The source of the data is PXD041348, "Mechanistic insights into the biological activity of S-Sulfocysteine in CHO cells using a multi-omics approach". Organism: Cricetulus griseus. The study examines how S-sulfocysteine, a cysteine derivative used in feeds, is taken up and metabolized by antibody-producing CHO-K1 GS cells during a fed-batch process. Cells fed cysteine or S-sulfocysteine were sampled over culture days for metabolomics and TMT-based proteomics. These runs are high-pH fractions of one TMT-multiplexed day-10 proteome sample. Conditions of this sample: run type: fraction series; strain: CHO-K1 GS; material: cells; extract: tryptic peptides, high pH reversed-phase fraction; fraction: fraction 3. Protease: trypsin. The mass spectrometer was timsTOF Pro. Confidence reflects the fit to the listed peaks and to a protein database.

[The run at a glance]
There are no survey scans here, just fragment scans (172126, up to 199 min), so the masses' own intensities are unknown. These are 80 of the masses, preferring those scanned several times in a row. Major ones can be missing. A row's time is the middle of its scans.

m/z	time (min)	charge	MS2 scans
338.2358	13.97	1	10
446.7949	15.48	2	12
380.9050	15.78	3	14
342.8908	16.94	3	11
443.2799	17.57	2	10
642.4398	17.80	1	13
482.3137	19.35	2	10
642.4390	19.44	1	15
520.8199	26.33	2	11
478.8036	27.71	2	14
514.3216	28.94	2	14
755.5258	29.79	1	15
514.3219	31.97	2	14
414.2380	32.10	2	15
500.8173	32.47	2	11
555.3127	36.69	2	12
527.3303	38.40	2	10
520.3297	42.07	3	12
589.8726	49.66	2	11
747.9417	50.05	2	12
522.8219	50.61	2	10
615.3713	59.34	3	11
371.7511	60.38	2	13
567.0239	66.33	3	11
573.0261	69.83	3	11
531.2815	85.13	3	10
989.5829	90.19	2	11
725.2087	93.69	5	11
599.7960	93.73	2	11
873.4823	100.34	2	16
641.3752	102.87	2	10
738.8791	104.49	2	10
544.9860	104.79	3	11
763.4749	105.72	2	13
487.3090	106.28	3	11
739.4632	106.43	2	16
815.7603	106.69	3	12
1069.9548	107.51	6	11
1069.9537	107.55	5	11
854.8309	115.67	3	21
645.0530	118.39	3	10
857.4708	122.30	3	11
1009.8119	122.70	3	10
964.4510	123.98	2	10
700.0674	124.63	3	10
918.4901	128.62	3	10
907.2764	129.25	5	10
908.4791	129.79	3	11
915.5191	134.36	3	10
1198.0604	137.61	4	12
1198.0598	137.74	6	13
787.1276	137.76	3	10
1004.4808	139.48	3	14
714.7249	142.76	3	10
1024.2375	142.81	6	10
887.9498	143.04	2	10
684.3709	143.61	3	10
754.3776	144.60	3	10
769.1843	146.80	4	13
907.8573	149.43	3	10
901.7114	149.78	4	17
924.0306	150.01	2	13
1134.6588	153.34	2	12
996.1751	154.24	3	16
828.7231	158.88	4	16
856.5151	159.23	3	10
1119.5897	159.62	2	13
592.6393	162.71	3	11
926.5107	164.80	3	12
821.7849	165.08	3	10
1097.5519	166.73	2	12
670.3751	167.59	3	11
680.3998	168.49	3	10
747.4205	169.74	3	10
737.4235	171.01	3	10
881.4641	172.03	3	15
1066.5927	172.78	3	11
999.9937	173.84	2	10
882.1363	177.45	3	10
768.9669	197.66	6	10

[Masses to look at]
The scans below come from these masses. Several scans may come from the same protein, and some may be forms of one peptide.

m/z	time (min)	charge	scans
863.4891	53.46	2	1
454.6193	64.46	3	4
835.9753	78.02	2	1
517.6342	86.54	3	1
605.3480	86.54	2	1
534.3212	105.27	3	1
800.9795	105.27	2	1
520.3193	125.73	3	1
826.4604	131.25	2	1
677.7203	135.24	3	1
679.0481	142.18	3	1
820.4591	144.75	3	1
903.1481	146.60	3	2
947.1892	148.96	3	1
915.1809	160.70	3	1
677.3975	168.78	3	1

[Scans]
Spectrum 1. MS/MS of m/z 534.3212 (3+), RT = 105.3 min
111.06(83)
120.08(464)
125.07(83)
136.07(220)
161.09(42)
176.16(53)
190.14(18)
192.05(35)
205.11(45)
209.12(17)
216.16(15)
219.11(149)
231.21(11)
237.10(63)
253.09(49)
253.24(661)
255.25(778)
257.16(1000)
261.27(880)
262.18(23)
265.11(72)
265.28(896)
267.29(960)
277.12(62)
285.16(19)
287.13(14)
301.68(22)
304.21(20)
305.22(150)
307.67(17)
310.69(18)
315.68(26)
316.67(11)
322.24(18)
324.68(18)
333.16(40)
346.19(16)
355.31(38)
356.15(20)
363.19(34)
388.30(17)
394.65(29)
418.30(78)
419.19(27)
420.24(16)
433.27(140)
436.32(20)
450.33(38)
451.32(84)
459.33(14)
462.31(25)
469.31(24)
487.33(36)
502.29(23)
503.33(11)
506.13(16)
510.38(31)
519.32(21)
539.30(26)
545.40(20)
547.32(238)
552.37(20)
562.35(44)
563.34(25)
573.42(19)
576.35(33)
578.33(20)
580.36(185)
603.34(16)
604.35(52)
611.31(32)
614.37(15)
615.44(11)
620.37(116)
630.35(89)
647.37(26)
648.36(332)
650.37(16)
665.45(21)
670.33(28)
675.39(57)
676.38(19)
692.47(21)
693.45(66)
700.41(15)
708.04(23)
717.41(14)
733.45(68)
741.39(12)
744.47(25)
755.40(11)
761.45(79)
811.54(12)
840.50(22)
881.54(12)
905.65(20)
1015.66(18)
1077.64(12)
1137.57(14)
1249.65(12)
Peaks accounted for: 451.32 y1; 580.36 y2; 693.45 y3; 433.27 b1; 547.32 b2; 648.36 b3; 761.45 b4; 562.35 y2-H2O; 563.34 y2-NH3; 630.35 b3-H2O; 519.32 a2; 620.37 a3; 733.45 a4; 120.08 Imm-F; 305.22 tag ion
Top candidate: (tmtpro)-QNTLFLEK(tmtpro) 99%

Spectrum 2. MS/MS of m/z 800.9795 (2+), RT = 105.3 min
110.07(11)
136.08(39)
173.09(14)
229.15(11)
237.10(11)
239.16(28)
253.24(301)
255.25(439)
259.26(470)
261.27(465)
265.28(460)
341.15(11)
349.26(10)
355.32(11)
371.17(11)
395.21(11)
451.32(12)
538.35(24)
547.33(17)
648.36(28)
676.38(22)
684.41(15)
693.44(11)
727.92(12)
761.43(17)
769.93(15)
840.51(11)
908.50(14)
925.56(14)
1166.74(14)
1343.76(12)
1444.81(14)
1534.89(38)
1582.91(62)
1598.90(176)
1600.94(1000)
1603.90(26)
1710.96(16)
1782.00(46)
Same neutral mass as scan 1, in a different charge state and at about the same time. Shared peaks include that scan's b3, b4, y1 and y3.
Peaks accounted for: 451.32 y1; 693.44 y3; 840.51 y4; 648.36 b3; 761.43 b4; 908.50 b5; 1600.94 precursor
Top candidate: (tmtpro)-QNTLFLEK(tmtpro) 90%

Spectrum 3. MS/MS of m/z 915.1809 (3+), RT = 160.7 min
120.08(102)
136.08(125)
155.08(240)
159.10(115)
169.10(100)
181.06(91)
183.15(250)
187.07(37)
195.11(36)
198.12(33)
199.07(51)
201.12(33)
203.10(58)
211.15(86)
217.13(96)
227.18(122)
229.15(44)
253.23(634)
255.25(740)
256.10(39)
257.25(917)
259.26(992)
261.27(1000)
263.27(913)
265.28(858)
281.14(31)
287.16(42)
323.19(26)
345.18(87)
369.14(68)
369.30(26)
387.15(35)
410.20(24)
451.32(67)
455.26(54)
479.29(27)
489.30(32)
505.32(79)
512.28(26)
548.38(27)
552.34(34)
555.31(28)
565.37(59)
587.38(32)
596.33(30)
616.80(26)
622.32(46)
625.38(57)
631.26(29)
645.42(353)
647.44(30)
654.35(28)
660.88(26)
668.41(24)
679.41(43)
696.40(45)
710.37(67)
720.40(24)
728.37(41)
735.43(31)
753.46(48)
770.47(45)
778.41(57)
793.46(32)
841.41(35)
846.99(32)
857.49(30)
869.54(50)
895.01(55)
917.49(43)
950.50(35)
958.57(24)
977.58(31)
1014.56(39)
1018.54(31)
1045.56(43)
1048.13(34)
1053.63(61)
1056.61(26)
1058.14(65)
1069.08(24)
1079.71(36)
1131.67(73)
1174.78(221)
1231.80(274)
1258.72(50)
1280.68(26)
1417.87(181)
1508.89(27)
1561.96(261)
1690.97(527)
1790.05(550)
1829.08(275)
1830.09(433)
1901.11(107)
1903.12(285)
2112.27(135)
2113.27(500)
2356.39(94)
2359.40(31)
Peaks accounted for: 451.32 y1; 548.38 y2; 645.42 y3; 1174.78 y5; 1231.80 y6; 1417.87 y7; 1690.97 y10; 1790.05 y11; 1903.12 y12; 2113.27 y14; 387.15 b4; 631.26 b6; 841.41 b8; 1048.13 y14-H2O(2+); 369.14 b4-H2O; 552.34 internal-PLLVE; 587.38 internal-GPK(tmtpro); 120.08 Imm-F
Top candidate: (ac)-AESGPFPLLVEGSWGPK(tmtpro)PPK(tmtpro) 99%

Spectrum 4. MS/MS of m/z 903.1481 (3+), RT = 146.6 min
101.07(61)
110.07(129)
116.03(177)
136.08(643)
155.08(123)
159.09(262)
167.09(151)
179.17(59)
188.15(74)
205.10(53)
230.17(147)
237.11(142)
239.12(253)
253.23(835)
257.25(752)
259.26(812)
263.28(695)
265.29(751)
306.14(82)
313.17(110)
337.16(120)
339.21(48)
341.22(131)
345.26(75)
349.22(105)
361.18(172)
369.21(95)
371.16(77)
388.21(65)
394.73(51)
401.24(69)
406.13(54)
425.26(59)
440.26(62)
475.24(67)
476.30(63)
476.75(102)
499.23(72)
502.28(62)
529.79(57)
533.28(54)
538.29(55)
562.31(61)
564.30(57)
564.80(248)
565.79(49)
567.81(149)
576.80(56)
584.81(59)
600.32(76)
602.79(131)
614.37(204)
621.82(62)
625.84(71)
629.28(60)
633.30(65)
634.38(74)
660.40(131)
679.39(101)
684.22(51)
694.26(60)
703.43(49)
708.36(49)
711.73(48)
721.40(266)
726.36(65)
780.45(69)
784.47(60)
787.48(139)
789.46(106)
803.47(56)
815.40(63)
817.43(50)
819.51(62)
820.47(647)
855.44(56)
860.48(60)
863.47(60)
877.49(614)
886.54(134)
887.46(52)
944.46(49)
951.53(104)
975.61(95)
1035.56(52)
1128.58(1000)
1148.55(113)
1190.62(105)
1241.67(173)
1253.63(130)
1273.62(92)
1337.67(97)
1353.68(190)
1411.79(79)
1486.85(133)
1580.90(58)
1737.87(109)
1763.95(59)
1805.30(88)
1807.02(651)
Peaks accounted for: 614.37 y6; 784.47 y8; 1128.58 y11; 564.80 y11(2+); 1241.67 y12; 634.38 b3; 721.40 b4; 820.47 b5; 877.49 b6; 1190.62 b9; 1353.68 b10; 1763.95 b14; 371.16 internal-GPTD; 136.08 Imm-Y
Top candidate: (tmtpro)-SLESVGPTDYILPSC(cam)GIIASAPR 99%

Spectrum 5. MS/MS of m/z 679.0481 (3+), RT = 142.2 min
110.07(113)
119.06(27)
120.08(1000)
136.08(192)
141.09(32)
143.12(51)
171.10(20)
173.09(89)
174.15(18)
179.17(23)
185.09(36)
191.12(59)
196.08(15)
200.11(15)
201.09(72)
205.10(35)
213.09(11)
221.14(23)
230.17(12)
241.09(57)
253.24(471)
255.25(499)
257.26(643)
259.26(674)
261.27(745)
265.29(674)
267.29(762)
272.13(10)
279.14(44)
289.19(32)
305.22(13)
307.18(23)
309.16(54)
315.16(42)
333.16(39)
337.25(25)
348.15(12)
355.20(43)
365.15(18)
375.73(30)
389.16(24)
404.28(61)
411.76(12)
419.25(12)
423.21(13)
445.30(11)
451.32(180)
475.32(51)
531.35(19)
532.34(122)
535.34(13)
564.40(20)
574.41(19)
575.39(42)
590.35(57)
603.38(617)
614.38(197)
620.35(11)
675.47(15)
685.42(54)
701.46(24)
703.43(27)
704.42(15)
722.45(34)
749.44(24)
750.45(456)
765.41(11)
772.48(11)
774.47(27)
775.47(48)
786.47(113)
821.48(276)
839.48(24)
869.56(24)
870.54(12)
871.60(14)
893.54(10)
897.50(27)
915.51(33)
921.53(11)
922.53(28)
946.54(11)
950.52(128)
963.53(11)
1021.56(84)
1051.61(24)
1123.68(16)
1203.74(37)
Peaks accounted for: 451.32 y1; 614.38 y2; 685.42 y3; 786.47 y4; 915.51 y5; 404.28 b1; 475.32 b2; 532.34 b3; 603.38 b4; 750.45 b5; 821.48 b6; 950.52 b7; 1021.56 b8; 897.50 y5-H2O; 722.45 a5; 922.53 a7; 348.15 internal-FAE; 120.08 Imm-F; 136.08 Imm-Y
Top candidate: (tmtpro)-VAGAFAEAVETAYK(tmtpro) 99%
Likely interfering peptide: (tmtpro)-DLGLAFEIPAHIK(tmtpro), 3+, precursor 678.07. Ions: 564.40 y2; 590.35 b3; 701.46 y3; 703.43 b4; 774.47 b5; 921.53 b6

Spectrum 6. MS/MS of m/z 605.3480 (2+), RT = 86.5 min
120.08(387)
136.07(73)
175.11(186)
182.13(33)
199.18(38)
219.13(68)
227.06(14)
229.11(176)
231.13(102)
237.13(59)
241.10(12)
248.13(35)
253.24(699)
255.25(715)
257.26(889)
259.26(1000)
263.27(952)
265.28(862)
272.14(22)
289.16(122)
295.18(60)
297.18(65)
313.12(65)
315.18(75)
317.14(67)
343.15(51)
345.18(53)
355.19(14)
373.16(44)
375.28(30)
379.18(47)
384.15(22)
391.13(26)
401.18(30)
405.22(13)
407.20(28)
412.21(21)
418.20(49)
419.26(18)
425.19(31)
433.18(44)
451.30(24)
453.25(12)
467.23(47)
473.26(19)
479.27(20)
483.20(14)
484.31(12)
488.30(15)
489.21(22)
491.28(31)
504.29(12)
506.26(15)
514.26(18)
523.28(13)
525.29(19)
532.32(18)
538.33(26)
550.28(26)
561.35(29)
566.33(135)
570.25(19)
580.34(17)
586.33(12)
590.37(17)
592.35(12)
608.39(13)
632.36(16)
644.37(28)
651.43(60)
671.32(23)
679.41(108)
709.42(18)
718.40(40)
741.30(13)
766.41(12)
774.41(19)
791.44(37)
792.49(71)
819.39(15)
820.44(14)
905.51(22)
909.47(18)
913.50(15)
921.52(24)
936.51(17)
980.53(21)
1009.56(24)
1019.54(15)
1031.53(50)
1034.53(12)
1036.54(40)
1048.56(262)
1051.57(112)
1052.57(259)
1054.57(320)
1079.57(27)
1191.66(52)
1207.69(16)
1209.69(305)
Peaks accounted for: 289.16 y2; 418.20 y3; 644.37 y5; 791.44 y6; 419.26 b1; 566.33 b2; 679.41 b3; 792.49 b4; 921.52 b5; 272.14 y2-NH3; 401.18 y3-NH3; 514.26 y4-NH3; 774.41 y6-NH3; 538.33 a2; 651.43 a3; 1209.69 precursor; 120.08 Imm-F
Top candidate: (tmtpro)-NFLIENR 90%

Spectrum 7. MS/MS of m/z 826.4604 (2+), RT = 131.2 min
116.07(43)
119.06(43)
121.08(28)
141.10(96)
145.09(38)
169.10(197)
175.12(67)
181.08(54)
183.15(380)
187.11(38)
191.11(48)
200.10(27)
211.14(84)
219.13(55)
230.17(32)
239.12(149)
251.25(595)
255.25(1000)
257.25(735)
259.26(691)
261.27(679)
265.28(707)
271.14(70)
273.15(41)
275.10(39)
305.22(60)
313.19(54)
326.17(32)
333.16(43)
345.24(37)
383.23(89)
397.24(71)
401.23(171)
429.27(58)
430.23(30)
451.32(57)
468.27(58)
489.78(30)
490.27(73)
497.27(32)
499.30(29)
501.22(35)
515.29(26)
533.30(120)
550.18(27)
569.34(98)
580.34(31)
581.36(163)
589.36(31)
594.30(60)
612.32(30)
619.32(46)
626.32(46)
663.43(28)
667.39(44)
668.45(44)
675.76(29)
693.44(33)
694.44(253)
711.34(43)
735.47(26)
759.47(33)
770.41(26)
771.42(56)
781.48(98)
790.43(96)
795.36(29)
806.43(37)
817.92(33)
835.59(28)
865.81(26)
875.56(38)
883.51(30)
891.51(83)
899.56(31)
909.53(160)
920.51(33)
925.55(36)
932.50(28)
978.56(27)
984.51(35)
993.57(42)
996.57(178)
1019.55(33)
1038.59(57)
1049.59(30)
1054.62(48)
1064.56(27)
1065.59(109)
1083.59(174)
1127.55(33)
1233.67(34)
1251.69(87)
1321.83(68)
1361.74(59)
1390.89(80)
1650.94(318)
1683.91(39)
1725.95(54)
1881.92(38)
Peaks accounted for: -
Top candidate: none found

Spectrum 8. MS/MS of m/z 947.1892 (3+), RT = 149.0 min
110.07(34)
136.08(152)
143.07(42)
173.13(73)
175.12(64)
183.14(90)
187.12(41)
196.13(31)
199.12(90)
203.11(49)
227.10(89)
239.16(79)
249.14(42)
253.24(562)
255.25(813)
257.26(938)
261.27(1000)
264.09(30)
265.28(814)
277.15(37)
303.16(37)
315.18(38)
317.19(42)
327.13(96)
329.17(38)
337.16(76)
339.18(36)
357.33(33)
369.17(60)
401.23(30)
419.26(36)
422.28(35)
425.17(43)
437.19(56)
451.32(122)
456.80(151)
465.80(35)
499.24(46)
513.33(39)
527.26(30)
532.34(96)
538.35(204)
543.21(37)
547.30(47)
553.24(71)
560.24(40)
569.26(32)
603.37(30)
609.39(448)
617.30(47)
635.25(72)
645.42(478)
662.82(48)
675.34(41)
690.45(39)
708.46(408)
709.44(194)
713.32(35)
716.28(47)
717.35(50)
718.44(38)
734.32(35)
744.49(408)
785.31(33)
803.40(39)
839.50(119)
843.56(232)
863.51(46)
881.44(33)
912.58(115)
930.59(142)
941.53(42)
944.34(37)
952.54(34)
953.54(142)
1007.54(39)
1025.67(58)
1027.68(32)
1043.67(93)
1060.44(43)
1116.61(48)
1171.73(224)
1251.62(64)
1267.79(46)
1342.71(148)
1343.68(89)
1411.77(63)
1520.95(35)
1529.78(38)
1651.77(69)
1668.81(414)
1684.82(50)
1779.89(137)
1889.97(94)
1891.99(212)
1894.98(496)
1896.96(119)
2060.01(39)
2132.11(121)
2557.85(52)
Peaks accounted for: 451.32 y1; 538.35 y2; 609.39 y3; 708.46 y4; 839.50 y5; 953.54 y6; 1116.61 y7; 1342.71 y9; 1668.81 y12; 419.26 b1; 532.34 b2; 645.42 b3; 744.49 b4; 843.56 b5; 930.59 b6; 1043.67 b7; 1171.73 b8; 2132.11 b16; 690.45 y4-H2O; 1651.77 y12-NH3; 1779.89 y13-NH3; 1891.99 y14-H2O; 912.58 b6-H2O; 1025.67 b7-H2O; 941.53 precursor-NH3(3+); 327.13 internal-PND; 734.32 internal-PEYNMV; 136.08 Imm-Y
Top candidate: (tmtpro)-NLLVVSLQPNDPEYNMVASK(tmtpro) 99%

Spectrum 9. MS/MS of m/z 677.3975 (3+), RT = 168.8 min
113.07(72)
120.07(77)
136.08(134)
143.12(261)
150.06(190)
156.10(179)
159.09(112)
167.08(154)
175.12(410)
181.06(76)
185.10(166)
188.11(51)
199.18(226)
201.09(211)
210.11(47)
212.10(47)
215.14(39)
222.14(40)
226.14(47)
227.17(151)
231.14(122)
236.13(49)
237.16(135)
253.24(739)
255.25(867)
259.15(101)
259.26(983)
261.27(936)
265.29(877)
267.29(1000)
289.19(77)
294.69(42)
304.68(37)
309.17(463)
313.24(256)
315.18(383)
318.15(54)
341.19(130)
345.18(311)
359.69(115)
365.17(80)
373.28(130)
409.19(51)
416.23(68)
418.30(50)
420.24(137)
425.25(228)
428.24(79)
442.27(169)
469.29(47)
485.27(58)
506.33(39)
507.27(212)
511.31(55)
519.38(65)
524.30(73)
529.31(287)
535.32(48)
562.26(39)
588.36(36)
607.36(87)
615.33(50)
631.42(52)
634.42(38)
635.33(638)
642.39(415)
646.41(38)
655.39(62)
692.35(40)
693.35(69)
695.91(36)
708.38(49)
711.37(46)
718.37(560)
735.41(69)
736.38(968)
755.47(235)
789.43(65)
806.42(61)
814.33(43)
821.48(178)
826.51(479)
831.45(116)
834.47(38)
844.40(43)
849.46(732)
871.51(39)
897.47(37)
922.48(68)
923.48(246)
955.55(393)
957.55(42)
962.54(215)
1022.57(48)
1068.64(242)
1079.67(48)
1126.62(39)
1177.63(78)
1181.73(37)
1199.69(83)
Peaks accounted for: 175.12 y1; 442.27 y4; 529.31 y5; 642.39 y6; 755.47 y7; 826.51 y8; 955.55 y9; 1068.64 y10; 1181.73 y11; 420.24 b1; 507.27 b2; 635.33 b3; 736.38 b4; 849.46 b5; 962.54 b6; 425.25 y4-NH3; 718.37 b4-H2O; 831.45 b5-H2O; 708.38 a4
Top candidate: (tmtpro)-DSQTLLLEALISPGLR 99%

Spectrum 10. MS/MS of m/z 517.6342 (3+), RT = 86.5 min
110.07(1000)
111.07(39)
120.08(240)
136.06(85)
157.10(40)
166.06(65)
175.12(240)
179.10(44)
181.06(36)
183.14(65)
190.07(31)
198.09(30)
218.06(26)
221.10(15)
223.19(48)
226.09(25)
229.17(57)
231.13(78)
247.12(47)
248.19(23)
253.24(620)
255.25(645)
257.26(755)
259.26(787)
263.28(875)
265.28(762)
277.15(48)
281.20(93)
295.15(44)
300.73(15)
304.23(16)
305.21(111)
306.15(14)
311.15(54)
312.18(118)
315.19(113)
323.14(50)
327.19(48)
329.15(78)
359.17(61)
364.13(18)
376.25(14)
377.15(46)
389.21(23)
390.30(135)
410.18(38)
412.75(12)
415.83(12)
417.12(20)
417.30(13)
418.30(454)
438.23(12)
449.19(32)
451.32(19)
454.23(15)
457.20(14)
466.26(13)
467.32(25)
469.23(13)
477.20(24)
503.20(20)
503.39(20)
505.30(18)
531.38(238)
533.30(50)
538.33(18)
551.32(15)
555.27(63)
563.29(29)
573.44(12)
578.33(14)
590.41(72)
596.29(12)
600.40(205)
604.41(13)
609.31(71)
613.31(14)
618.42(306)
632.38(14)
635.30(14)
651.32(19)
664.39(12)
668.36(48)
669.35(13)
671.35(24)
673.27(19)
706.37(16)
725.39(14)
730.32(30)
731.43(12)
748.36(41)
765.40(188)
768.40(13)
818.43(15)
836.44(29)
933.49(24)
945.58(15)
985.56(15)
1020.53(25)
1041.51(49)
Peaks accounted for: 175.12 y1; 312.18 y2; 555.27 y4; 668.36 y5; 765.40 y6; 836.44 y7; 933.49 y8; 1020.53 y9; 418.30 b1; 531.38 b2; 618.42 b3; 295.15 y2-NH3; 410.18 y3-NH3; 651.32 y5-NH3; 748.36 y6-NH3; 818.43 y7-H2O; 600.40 b3-H2O; 390.30 a1; 503.39 a2; 590.41 a3; 454.23 internal-PLQD; 110.07 Imm-H; 305.21 tag ion
Top candidate: (tmtpro)-LLSPAPLQDHR 99%

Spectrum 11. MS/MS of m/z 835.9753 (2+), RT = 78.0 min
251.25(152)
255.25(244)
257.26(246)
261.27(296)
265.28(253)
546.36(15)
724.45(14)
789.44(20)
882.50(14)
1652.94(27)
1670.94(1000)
Peaks accounted for: 724.45 y3; 882.50 y5; 546.36 b2; 789.44 b4; 1670.94 precursor
Top candidate: (tmtpro)-QIQDSAC(cam)IK(tmtpro) 90%

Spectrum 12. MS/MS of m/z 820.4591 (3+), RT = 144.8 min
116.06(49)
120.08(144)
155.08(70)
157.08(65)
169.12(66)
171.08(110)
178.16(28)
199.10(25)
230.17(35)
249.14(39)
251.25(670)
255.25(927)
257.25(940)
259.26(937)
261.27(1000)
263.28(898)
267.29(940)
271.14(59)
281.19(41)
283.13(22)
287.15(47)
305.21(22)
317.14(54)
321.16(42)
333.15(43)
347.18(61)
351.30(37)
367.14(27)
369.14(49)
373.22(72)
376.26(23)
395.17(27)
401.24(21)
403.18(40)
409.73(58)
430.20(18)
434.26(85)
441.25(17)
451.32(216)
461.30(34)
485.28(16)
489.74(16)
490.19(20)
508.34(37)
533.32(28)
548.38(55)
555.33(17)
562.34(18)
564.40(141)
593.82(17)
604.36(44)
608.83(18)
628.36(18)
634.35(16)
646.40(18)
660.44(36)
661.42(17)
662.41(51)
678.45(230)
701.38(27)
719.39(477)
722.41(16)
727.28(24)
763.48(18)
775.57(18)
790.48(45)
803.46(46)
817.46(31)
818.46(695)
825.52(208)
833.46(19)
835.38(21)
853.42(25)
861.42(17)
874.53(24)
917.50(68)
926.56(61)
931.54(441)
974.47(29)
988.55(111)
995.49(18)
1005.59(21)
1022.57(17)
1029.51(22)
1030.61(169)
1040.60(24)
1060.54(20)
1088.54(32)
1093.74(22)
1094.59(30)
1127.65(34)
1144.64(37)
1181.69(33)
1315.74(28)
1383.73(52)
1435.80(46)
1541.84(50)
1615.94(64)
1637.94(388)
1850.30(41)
Peaks accounted for: 451.32 y1; 564.40 y2; 678.45 y3; 825.52 y4; 926.56 y5; 1040.60 y6; 1127.65 y7; 434.26 b1; 533.32 b2; 604.36 b3; 719.39 b4; 818.46 b5; 931.54 b6; 1030.61 b7; 1144.64 b8; 660.44 y3-H2O; 661.42 y3-NH3; 701.38 b4-H2O; 120.08 Imm-F; 305.21 tag ion
Top candidate: (tmtpro)-EVADVIVNSTSNTFNLK(tmtpro) 99%

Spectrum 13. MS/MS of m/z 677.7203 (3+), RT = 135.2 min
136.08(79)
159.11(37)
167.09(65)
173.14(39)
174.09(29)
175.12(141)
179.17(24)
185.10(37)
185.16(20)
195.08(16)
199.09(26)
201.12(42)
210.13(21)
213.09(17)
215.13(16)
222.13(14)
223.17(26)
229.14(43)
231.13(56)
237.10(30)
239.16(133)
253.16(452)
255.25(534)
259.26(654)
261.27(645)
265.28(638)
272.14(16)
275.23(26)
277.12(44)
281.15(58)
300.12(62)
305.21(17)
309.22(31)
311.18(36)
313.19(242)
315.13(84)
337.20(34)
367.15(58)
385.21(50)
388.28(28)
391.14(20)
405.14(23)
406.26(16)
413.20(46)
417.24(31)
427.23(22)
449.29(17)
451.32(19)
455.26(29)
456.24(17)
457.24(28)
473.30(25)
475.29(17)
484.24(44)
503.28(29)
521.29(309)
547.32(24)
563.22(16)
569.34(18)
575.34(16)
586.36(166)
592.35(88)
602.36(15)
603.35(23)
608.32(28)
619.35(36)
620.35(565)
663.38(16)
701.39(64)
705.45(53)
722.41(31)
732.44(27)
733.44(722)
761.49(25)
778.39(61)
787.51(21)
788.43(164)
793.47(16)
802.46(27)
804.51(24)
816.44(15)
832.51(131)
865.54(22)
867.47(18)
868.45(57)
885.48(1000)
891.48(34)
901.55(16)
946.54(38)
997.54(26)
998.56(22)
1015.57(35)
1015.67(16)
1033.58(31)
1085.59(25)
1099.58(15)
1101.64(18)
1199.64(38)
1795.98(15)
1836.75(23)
Peaks accounted for: 175.12 y1; 586.36 y5; 701.39 y6; 788.43 y7; 885.48 y8; 998.56 y9; 1085.59 y10; 1199.64 y11; 406.26 b1; 521.29 b2; 620.35 b3; 733.44 b4; 832.51 b5; 1033.58 b7; 272.14 y2-NH3; 569.34 y5-NH3; 867.47 y8-H2O; 868.45 y8-NH3; 503.28 b2-H2O; 1015.57 b7-H2O; 592.35 a3; 705.45 a4; 201.12 internal-SI; 300.12 internal-PSD; 413.20 internal-IPSD; 484.24 internal-PSDLA
Top candidate: (tmtpro)-TDVIVNSIPSDLALNR 99%

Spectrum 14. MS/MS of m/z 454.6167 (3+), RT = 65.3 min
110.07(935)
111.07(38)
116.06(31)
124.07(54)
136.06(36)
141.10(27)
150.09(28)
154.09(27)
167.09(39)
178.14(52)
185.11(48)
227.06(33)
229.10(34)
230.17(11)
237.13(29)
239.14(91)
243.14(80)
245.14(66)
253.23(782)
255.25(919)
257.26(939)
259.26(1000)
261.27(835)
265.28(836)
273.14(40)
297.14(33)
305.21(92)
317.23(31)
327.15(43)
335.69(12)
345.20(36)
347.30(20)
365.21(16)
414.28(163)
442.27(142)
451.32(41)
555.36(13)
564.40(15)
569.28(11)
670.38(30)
Peaks accounted for: -
Top candidate: no peptide assigned

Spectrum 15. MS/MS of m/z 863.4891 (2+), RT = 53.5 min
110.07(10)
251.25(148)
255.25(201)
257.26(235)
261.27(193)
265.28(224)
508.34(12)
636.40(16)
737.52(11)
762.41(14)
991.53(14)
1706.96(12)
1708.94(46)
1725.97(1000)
Peaks accounted for: 508.34 y2; 636.40 y3; 762.41 b4; 1725.97 precursor
Top candidate: (tmtpro)-SQNQGSLAQGK(tmtpro) 90%

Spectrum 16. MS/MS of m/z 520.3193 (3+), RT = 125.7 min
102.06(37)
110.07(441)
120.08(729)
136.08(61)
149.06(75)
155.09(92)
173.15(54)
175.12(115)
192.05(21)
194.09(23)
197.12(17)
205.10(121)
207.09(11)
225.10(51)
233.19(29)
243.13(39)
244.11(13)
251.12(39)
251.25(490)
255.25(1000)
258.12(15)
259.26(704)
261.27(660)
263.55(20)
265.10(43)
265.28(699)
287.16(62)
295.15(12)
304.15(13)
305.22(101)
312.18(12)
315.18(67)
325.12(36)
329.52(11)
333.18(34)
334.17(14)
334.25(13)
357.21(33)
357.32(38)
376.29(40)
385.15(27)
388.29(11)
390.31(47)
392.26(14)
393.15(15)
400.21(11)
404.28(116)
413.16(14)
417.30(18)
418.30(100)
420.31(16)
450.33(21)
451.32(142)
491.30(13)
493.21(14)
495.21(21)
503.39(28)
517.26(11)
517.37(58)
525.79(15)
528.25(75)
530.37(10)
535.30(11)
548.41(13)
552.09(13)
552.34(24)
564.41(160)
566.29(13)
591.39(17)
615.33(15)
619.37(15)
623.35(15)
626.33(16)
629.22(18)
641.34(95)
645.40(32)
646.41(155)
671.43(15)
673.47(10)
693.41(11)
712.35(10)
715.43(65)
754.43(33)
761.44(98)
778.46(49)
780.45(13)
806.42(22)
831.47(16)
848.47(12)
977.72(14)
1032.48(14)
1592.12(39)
Peaks accounted for: 451.32 y1; 564.41 y2; 404.28 b1; 517.37 b2; 646.41 b3; 761.44 b4; 848.47 b5; 376.29 a1; 120.08 Imm-F
Top candidate: (tmtpro)-VLEDSFLK(tmtpro) 99%

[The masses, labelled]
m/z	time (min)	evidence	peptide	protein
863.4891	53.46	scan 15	(tmtpro)-SQNQGSLAQGK(tmtpro)	Inpp5f
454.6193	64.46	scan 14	no label	-
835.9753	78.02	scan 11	(tmtpro)-QIQDSAC(cam)IK(tmtpro)	Parp14
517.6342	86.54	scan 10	(tmtpro)-LLSPAPLQDHR	Ghdc
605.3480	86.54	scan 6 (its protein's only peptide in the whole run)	(tmtpro)-NFLIENR	Tlcd3a (rests on one peptide)
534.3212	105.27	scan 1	(tmtpro)-QNTLFLEK(tmtpro)	Parp14
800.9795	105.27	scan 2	(tmtpro)-QNTLFLEK(tmtpro)	Parp14
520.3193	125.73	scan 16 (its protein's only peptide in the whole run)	(tmtpro)-VLEDSFLK(tmtpro)	Zhx2 (rests on one peptide)
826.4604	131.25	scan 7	no label	-
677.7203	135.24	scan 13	(tmtpro)-TDVIVNSIPSDLALNR	Parp14
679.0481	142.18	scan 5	(tmtpro)-VAGAFAEAVETAYK(tmtpro)	Parp14
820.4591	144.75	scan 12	(tmtpro)-EVADVIVNSTSNTFNLK(tmtpro)	Parp14
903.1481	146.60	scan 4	(tmtpro)-SLESVGPTDYILPSC(cam)GIIASAPR	Inpp5f
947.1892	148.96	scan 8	(tmtpro)-NLLVVSLQPNDPEYNMVASK(tmtpro)	Parp14
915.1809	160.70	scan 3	(ac)-AESGPFPLLVEGSWGPK(tmtpro)PPK(tmtpro)	Parp14
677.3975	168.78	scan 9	(tmtpro)-DSQTLLLEALISPGLR	Ghdc

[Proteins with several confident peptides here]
- Scans 1, 2, 3, 5, 8, 11, 12 and 13: 7 peptides of Poly [ADP-ribose] polymerase (Parp14, A0A9J7FTT6). These scans cover residues 2-21, 720-728, 952-965, 1016-1031, 1226-1242, 1401-1408 and 1602-1621 of its 1787 residues.
- Scans 4 and 15: 2 peptides of Phosphatidylinositide phosphatase SAC2 isoform X4 (Inpp5f, A0A9J7JF83). These scans cover residues 764-774 and 879-901 of its 1132 residues.
- Scans 9 and 10: 2 peptides of GH3 domain-containing protein isoform X1 (Ghdc, A0A9J7GGX7). These scans cover residues 152-162 and 219-234 of its 568 residues.